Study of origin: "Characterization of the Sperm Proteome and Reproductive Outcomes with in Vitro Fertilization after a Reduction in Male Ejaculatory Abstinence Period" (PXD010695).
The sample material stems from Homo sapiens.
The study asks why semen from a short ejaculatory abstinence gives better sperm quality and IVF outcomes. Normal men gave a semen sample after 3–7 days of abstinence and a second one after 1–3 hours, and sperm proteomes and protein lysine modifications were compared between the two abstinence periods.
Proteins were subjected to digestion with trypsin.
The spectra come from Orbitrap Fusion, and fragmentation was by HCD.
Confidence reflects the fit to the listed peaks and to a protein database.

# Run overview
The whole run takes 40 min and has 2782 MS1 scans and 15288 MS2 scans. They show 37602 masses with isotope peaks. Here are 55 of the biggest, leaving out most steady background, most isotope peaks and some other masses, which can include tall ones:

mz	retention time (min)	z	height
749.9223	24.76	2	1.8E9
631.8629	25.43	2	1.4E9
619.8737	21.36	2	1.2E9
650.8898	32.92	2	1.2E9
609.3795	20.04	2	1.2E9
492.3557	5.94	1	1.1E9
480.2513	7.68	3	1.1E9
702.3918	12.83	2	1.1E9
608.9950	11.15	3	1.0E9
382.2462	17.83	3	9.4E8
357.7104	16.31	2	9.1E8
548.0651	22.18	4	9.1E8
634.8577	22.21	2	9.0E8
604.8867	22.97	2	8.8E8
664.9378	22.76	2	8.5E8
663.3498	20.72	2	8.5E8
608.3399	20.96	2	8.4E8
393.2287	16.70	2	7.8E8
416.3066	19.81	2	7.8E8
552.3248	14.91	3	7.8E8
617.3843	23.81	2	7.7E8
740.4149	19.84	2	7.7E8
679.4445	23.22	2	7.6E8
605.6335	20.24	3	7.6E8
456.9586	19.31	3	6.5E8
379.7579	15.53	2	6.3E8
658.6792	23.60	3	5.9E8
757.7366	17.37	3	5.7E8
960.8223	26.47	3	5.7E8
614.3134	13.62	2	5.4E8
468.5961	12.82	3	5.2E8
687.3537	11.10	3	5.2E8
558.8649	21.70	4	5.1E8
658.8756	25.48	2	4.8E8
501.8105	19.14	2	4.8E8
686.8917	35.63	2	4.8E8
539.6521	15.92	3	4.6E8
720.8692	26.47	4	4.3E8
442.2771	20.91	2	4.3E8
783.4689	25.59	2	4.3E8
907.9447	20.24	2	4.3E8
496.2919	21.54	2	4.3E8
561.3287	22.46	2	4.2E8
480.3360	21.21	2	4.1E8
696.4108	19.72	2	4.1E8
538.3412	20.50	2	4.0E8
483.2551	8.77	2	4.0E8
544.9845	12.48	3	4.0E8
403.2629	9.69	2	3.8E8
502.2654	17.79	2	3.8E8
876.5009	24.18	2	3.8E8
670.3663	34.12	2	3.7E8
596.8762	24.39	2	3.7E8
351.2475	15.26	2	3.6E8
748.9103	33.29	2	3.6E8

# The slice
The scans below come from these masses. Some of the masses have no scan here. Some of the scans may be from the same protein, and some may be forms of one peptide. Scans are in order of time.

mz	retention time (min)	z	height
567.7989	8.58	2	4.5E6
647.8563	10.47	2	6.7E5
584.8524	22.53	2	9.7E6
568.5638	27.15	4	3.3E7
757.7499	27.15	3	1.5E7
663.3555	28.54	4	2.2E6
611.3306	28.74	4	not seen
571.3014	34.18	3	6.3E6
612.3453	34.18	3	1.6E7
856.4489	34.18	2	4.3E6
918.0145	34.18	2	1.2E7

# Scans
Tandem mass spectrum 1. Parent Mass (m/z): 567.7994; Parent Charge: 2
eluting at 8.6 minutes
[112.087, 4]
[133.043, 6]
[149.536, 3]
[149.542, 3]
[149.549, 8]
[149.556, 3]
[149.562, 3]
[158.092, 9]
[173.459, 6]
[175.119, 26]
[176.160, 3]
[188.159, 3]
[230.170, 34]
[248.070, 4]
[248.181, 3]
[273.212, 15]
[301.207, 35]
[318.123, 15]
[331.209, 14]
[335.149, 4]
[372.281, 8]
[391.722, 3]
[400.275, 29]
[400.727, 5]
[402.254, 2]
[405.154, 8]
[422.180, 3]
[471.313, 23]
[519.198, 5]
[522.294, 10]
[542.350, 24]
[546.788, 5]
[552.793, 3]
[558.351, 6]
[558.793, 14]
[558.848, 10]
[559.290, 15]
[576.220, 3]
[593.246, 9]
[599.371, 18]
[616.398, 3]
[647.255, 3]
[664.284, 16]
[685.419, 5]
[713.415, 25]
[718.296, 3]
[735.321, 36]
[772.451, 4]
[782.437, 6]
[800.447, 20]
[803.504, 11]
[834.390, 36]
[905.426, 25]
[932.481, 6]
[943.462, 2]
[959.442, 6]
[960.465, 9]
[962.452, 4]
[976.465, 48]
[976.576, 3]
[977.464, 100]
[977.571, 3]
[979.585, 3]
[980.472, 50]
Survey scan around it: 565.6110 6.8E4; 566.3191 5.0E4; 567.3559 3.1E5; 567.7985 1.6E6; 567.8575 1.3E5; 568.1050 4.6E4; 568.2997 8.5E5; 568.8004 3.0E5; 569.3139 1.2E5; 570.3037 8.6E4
Matches:
1) [TMT6plex]-AVAAGNSC[Carbamidomethyl]R, high
Assigned peaks:
y1 175.119
y2 335.149
y3 422.180
y5 593.246
y6 664.284
y7 735.321
y8 834.390
b1 301.207
b2 400.275
b3 471.313
b4 542.350
b5 599.371
b6 713.415
b7 800.447
y1-17 158.092
y2-17 318.123
y3-17 405.154
y4-17 519.198
y5-17 576.220
y6-17 647.255
y7-17 718.296
b7-18 782.437
a1 273.212
a2 372.281
a6 685.419
a7 772.451
prec-18(2+) 558.793
prec-17(2+) 559.290
int(SC[Carbamidomethyl]) 248.070
Imm-R-17 112.087
Imm-C(cam) 133.043
whole tag 230.170

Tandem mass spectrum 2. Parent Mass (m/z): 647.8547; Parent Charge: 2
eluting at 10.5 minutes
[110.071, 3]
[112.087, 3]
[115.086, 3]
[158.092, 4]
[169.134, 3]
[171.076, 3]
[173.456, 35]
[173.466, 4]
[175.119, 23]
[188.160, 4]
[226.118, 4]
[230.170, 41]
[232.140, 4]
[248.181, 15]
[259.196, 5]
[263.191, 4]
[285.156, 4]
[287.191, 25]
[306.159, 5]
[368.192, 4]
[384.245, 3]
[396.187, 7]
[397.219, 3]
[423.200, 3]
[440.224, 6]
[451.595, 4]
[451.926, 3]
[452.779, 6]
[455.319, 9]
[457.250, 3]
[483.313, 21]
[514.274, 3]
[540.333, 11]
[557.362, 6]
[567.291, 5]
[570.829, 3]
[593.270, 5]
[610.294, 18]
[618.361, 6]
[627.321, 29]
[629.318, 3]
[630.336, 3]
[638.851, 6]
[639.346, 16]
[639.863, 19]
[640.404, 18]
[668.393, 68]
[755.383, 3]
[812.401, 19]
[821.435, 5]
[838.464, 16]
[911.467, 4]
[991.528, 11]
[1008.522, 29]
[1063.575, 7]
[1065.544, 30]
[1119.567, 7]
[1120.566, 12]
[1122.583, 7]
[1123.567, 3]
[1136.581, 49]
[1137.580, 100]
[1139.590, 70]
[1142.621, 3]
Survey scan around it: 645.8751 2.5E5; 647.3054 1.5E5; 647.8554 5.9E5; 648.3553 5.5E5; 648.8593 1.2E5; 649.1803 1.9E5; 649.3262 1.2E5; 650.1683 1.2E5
Matches:
1) [TMT6plex]-GPVGQP[Oxidation]GPQGR, fairly high
Assigned peaks:
y1 175.119
y2 232.140
y4 457.250
y5 514.274
y6 627.321
y7 755.383
y8 812.401
y9 911.467
y10 1008.522
b1 287.191
b2 384.245
b3 483.313
b4 540.333
b5 668.393
b7 838.464
b9 1063.575
y1-17 158.092
y4-17 440.224
y6-17 610.294
b7-17 821.435
a1 259.196
a3 455.319
prec-18(2+) 638.851
prec-17(2+) 639.346
int(VGQ) 285.156
int(QP[Oxidation]GP) 396.187
Imm-R-17 112.087
whole tag 230.170

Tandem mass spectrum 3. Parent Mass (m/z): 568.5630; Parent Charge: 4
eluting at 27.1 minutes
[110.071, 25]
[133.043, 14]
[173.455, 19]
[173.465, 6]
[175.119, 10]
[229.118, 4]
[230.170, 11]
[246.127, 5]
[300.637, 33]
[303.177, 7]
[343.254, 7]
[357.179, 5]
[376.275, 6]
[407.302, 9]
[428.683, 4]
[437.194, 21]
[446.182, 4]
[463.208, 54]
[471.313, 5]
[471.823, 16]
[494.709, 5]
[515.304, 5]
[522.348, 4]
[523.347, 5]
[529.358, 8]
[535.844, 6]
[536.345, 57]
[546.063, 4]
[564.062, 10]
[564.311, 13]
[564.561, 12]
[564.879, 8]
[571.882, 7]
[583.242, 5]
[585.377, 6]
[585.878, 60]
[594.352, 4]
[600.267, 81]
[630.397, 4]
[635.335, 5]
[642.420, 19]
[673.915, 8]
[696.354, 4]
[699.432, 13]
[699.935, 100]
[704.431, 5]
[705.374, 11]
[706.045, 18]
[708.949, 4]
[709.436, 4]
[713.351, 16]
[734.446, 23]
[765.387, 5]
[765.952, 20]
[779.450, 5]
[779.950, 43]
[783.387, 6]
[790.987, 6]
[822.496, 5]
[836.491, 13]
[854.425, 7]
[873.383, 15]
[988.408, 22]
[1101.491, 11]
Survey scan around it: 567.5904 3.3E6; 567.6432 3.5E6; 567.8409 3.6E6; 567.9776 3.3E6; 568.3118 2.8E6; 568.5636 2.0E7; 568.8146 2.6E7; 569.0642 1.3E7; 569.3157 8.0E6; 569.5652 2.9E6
Matches:
1) [TMT6plex]-LLK[TMT6plex]EEVLDC[Carbamidomethyl]LHC[Carbamidomethyl]QR, high
Assigned peaks:
y1 175.119
y2 303.177
y3 463.208
y4 600.267
y4(2+) 300.637
y5 713.351
y5(2+) 357.179
y6 873.383
y6(2+) 437.194
y7 988.408
y7(2+) 494.709
y8 1101.491
b1 343.254
b3(2+) 407.302
b4(2+) 471.823
b5(2+) 536.345
b6(2+) 585.878
b7(2+) 642.420
b8(2+) 699.935
b9(2+) 779.950
b10(2+) 836.491
y3-17 446.182
y4-17 583.242
y6-17(2+) 428.683
prec-18(4+) 564.062
prec-17(4+) 564.311
int(EV) 229.118
Imm-H 110.071
Imm-C(cam) 133.043
whole tag 230.170
prec-17(4+)+i 564.561

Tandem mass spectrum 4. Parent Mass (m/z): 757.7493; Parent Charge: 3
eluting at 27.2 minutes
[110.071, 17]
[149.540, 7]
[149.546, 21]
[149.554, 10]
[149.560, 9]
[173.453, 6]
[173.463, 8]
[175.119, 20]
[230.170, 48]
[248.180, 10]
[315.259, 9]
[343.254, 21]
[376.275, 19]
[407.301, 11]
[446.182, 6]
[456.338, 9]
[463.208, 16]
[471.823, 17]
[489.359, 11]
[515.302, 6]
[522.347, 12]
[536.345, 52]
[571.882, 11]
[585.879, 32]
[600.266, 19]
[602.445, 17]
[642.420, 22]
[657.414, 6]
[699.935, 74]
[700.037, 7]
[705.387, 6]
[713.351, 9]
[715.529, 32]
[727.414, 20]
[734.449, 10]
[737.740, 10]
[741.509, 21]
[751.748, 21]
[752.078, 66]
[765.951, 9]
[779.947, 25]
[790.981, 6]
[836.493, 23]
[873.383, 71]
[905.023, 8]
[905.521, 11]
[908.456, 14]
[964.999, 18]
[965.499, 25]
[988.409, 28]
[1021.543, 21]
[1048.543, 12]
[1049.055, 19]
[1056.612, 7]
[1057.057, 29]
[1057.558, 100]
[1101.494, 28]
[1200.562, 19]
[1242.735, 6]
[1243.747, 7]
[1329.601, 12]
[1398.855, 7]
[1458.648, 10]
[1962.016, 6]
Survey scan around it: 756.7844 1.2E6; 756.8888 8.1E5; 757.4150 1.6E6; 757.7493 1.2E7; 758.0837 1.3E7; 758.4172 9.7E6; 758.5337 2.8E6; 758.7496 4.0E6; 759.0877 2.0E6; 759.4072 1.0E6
The same neutral mass as scan 3, in a different charge state and at about the same time. Shared peaks include scan 3's b10(2+), y1, y3, y4, y5, y6, y7 and y8.
Matches:
1) [TMT6plex]-LLK[TMT6plex]EEVLDC[Carbamidomethyl]LHC[Carbamidomethyl]QR, high
Assigned peaks:
y1 175.119
y3 463.208
y4 600.266
y5 713.351
y6 873.383
y7 988.409
y8 1101.494
y9 1200.562
y10 1329.601
y11 1458.648
y12(2+) 908.456
y13(2+) 964.999
b1 343.254
b2 456.338
b3(2+) 407.301
b4(2+) 471.823
b5(2+) 536.345
b6(2+) 585.879
b7(2+) 642.420
b8 1398.855
b8(2+) 699.935
b9(2+) 779.947
b10(2+) 836.493
b11(2+) 905.023
y3-17 446.182
a1 315.259
prec-18(3+) 751.748
prec-17(3+) 752.078
Imm-H 110.071
whole tag 230.170
b11(2+)+i 905.521
y13(2+)+i 965.499

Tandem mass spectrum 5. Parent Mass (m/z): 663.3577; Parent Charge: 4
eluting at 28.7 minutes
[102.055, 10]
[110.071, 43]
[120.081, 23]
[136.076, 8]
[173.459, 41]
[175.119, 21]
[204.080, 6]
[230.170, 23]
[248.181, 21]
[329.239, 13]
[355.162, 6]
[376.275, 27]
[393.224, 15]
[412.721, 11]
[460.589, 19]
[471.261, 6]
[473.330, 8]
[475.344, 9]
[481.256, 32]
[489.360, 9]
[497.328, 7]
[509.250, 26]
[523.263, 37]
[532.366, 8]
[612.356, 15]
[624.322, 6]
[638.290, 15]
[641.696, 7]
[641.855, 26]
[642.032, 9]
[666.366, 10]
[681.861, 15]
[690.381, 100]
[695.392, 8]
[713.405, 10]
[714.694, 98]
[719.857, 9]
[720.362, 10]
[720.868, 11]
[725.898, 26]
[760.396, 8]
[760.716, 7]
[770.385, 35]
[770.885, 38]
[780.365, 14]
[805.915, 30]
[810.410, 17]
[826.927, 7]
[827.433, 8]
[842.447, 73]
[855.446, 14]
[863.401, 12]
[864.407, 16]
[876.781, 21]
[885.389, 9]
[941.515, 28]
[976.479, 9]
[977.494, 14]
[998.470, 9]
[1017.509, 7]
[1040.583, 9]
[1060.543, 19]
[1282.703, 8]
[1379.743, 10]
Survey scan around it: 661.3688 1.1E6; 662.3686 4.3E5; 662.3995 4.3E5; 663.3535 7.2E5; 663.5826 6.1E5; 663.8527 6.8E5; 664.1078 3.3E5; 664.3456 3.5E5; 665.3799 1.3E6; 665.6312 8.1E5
Matches: none found

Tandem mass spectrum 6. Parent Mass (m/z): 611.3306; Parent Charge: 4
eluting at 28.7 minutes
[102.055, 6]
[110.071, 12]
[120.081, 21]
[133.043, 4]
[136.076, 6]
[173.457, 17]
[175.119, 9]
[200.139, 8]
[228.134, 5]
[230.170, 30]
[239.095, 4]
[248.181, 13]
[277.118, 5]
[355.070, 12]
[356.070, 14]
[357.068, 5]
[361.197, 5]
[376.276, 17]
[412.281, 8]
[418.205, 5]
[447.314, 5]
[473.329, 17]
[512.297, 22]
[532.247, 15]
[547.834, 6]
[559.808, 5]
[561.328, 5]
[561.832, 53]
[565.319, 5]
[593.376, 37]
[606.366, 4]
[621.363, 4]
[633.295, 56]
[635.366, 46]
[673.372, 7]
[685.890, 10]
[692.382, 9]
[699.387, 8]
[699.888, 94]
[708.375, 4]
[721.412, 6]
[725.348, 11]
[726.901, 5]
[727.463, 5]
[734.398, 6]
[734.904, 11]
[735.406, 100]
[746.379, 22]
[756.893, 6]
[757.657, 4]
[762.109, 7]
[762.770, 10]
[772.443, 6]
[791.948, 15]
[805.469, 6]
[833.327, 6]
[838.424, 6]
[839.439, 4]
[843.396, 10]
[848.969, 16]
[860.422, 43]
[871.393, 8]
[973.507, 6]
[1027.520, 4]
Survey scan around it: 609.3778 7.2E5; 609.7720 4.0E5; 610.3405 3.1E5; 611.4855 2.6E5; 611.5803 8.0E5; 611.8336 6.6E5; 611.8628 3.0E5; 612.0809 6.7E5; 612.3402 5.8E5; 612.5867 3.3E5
Matches:
1) [TMT6plex]-GK[TMT6plex]YSEVFEAINITNNER, high
Assigned peaks:
y1 175.119
y3 418.205
y4 532.247
y5 633.295
y6 746.379
y7 860.422
y8 973.507
b5(2+) 512.297
b6(2+) 561.832
b7(2+) 635.366
b8(2+) 699.888
b9(2+) 735.406
b10(2+) 791.948
b11(2+) 848.969
y7-17 843.396
y9-17 1027.520
int(IN-28) 200.139
int(IN) 228.134
int(FE) 277.118
Imm-E 102.055
Imm-F 120.081
Imm-Y 136.076
whole tag 230.170

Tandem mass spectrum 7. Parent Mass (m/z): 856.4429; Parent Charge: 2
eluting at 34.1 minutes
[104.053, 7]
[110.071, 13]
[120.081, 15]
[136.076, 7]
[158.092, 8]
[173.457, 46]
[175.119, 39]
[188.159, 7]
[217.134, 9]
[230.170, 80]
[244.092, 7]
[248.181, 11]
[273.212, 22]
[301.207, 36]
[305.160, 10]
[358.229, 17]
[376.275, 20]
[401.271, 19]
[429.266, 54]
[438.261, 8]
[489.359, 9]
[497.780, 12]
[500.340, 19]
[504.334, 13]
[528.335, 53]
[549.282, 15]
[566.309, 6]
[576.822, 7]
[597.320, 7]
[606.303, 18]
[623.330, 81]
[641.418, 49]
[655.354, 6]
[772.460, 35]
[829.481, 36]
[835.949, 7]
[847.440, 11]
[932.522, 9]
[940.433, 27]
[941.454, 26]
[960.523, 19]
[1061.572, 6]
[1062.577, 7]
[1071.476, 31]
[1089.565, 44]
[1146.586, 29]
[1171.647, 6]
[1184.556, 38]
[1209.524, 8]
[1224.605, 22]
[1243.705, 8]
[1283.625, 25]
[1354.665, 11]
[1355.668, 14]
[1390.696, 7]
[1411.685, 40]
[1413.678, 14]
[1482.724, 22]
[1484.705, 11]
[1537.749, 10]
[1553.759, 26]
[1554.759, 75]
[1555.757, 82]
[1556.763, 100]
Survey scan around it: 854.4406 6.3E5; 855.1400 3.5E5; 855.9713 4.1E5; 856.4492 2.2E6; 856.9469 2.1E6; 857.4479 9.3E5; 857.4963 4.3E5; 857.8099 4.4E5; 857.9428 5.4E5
Matches:
1) [TMT6plex]-AGAVLMGMEGPFFR, high
Assigned peaks:
y1 175.119
y4 566.309
y5 623.330
y8 940.433
y9 1071.476
y10 1184.556
y11 1283.625
y12 1354.665
y13 1411.685
b1 301.207
b2 358.229
b3 429.266
b4 528.335
b5 641.418
b6 772.460
b7 829.481
b8 960.523
b9 1089.565
b10 1146.586
b12 1390.696
y1-17 158.092
y2-17 305.160
y4-17 549.282
y5-17 606.303
a1 273.212
a3 401.271
a4 500.340
a8 932.522
a9 1061.572
prec-18(2+) 847.440
Imm-M 104.053
Imm-F 120.081
whole tag 230.170
a9+i 1062.577
y12+i 1355.668

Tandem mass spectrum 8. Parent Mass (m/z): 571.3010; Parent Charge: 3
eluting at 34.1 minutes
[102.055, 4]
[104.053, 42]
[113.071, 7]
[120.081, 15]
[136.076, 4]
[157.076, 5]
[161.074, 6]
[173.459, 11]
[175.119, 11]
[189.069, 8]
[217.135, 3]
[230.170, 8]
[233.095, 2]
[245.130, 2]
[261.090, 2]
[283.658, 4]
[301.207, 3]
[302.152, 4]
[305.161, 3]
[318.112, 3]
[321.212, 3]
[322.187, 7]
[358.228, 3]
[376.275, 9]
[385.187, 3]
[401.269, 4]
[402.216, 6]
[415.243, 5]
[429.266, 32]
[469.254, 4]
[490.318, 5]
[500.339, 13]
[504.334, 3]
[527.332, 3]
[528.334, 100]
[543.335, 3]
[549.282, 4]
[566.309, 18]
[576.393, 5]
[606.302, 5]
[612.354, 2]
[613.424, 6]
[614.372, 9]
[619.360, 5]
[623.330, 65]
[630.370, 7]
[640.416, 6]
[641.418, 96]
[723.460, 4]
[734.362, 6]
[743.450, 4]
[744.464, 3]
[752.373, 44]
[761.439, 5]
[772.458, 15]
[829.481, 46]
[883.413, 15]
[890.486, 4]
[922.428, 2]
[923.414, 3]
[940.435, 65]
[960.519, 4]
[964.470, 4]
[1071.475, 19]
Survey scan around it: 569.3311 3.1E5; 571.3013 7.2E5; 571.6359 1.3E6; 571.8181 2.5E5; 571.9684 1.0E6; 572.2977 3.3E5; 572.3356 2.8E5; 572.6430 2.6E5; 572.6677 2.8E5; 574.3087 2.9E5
The same neutral mass as scan 7, in a different charge state and at about the same time. Shared peaks include scan 7's b6, b7, b8, y1, y4, y5, y8 and y9.
Matches:
1) [TMT6plex]-AGAVLMGMEGPFFR, high
Assigned peaks:
y1 175.119
y2 322.187
y3 469.254
y4 566.309
y4(2+) 283.658
y5 623.330
y6 752.373
y7 883.413
y8 940.435
y9 1071.475
b1 301.207
b2 358.228
b3 429.266
b4 528.334
b5 641.418
b6 772.458
b7 829.481
b8 960.519
y2-17 305.161
y4-17 549.282
y5-17 606.302
y6-18 734.362
y8-18 922.428
y8-17 923.414
a3 401.269
a4 500.339
a5 613.424
a6 744.464
int(MG-28) 161.074
int(MG) 189.069
int(LM-28) 217.135
int(ME-28) 233.095
int(LM) 245.130
int(ME) 261.090
int(LMG) 302.152
int(GME) 318.112
Imm-E 102.055
Imm-M 104.053
Imm-F 120.081
whole tag 230.170

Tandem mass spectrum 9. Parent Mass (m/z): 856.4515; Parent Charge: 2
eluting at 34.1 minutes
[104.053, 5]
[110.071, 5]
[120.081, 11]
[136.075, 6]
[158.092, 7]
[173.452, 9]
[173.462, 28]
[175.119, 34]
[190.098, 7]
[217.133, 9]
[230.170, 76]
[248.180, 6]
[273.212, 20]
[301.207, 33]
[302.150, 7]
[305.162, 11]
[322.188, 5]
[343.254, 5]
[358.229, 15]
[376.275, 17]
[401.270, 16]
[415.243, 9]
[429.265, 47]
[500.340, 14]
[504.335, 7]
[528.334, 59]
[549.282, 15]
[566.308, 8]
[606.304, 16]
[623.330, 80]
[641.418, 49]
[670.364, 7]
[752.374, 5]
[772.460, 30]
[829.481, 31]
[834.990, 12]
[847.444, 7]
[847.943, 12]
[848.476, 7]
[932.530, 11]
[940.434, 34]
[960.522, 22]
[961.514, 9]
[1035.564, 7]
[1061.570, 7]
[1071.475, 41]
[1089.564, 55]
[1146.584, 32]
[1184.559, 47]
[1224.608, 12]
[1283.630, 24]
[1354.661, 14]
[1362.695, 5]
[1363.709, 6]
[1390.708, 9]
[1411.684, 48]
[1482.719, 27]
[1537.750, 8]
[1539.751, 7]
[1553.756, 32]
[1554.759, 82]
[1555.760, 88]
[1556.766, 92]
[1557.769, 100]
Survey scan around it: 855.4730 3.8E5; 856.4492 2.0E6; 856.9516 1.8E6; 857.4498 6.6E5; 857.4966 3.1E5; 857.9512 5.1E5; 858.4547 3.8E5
Same neutral mass as scan 8, at another charge and at about the same time. The peaks in common include that scan's b8, y1, y2, y4, y5, y6, y8 and y9.
Matches:
1) [TMT6plex]-AGAVLMGMEGPFFR, high
Assigned peaks:
y1 175.119
y2 322.188
y4 566.308
y5 623.330
y6 752.374
y8 940.434
y9 1071.475
y10 1184.559
y11 1283.630
y12 1354.661
y13 1411.684
b1 301.207
b2 358.229
b3 429.265
b4 528.334
b5 641.418
b6 772.460
b7 829.481
b8 960.522
b9 1089.564
b10 1146.584
b12 1390.708
y1-17 158.092
y2-17 305.162
y4-17 549.282
y5-17 606.304
a1 273.212
a3 401.270
a4 500.340
a8 932.530
a9 1061.570
prec-18(2+) 847.444
int(GPF) 302.150
Imm-M 104.053
Imm-F 120.081
whole tag 230.170
prec-18(2+)+i 847.943

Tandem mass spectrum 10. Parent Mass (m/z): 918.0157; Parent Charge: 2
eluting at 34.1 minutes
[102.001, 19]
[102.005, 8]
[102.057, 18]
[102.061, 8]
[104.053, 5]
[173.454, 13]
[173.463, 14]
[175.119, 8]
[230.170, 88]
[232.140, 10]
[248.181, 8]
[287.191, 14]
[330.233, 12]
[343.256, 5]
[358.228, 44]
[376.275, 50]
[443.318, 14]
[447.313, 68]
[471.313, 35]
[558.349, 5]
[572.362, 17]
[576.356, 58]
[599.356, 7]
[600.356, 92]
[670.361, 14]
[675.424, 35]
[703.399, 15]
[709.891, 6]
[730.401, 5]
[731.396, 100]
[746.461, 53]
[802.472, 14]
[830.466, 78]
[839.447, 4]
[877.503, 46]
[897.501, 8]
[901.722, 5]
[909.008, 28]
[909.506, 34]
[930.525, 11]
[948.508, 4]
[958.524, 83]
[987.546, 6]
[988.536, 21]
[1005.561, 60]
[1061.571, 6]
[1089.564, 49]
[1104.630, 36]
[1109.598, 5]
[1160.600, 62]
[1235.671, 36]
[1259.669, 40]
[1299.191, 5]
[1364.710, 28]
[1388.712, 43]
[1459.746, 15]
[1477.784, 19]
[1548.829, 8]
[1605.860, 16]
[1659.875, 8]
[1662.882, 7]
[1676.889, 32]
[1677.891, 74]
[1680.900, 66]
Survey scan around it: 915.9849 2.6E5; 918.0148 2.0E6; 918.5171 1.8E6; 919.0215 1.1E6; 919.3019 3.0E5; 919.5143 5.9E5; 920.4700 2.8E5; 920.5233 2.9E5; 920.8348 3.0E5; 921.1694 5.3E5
Matches:
1) [TMT6plex]-GALEMVQMAVEAK[TMT6plex], high
Assigned peaks:
y1 376.275
y2 447.313
y3 576.356
y4 675.424
y5 746.461
y6 877.503
y7 1005.561
y8 1104.630
y9 1235.671
y10 1364.710
y11 1477.784
y12 1548.829
b1 287.191
b2 358.228
b3 471.313
b4 600.356
b5 731.396
b6 830.466
b7 958.524
b8 1089.564
b9 1160.600
b10 1259.669
b11 1388.712
b12 1459.746
y3-18 558.349
y7-18 987.546
y7-17 988.536
y11-18(2+) 730.401
a2 330.233
a3 443.318
a4 572.362
a5 703.399
a6 802.472
a7 930.525
a8 1061.571
prec-18(2+) 909.008
prec-17(2+) 909.506
Imm-E 102.057
Imm-M 104.053
whole tag 230.170

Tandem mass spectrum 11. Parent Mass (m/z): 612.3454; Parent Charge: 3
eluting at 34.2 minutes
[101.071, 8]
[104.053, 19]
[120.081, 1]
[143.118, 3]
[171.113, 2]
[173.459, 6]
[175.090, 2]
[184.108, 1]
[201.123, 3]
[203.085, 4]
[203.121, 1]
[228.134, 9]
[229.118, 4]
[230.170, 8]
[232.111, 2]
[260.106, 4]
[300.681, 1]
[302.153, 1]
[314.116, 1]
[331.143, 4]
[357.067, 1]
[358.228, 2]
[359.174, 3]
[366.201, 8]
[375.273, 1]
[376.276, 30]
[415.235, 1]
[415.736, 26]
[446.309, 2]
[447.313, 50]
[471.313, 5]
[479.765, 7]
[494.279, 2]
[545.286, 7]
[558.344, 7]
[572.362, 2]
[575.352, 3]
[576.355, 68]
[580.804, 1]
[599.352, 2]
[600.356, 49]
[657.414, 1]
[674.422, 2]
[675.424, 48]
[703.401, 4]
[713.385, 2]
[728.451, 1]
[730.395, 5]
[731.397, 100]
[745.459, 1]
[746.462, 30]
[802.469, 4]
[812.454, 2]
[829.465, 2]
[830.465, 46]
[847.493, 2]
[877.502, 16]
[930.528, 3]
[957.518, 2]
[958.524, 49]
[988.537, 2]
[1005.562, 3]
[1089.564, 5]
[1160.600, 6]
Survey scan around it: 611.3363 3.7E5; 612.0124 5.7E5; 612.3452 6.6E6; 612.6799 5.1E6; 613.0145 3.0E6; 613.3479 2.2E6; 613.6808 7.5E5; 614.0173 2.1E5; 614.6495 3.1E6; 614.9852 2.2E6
The same neutral mass as scan 10, in a different charge state and at about the same time. Recurring here: scan 10's b9, y1, y2, y3, y4, y5, y6 and y7.
Matches:
1) [TMT6plex]-GALEMVQMAVEAK[TMT6plex], high
Assigned peaks:
y1 376.276
y2 447.313
y3 576.355
y4 675.424
y5 746.462
y6 877.502
y7 1005.562
b2 358.228
b3 471.313
b4 600.356
b5 731.397
b6 830.465
b7 958.524
b8 1089.564
b9 1160.600
y3-18 558.344
y4-18 657.414
y5-18 728.451
y7-17 988.537
y7-18(2+) 494.279
y11-18(2+) 730.395
b5-18 713.385
b6-18 812.454
a4 572.362
a5 703.401
a6 802.469
a7 930.528
int(AV-28) 143.118
int(AV) 171.113
int(MA-28) 175.090
int(VE-28) 201.123
int(MA) 203.085
int(VQ) 228.134
int(VE) 229.118
int(QM-28) 232.111
int(QM) 260.106
int(MAV) 302.153
int(QMA) 331.143
int(MVQ) 359.174
Imm-Q 101.071
Imm-M 104.053
whole tag 230.170

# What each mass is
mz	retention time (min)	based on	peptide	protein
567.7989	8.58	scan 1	[TMT6plex]-AVAAGNSC[Carbamidomethyl]R	TLN1 (or a close relative)
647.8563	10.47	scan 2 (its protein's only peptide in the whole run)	[TMT6plex]-GPVGQP[Oxidation]GPQGR	COL9A2 (rests on one peptide)
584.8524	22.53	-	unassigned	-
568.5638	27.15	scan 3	[TMT6plex]-LLK[TMT6plex]EEVLDC[Carbamidomethyl]LHC[Carbamidomethyl]QR	IZUMO2
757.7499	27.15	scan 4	[TMT6plex]-LLK[TMT6plex]EEVLDC[Carbamidomethyl]LHC[Carbamidomethyl]QR	IZUMO2
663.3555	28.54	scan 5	unassigned	-
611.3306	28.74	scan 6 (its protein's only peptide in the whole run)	[TMT6plex]-GK[TMT6plex]YSEVFEAINITNNER	CSNK2A2 (rests on one peptide)
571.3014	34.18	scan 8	[TMT6plex]-AGAVLMGMEGPFFR	IZUMO2
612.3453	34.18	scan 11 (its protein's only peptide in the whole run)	[TMT6plex]-GALEMVQMAVEAK[TMT6plex]	TRAPPC3 (rests on one peptide)
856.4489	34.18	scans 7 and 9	[TMT6plex]-AGAVLMGMEGPFFR	IZUMO2
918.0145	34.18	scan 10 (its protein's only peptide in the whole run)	[TMT6plex]-GALEMVQMAVEAK[TMT6plex]	TRAPPC3 (rests on one peptide)

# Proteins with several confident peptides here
- Scans 3, 4, 7, 8 and 9: 2 peptides of Izumo sperm-egg fusion protein 2 (IZUMO2, Q6UXV1). These scans cover residues 53-66 and 140-153 of its 221 residues.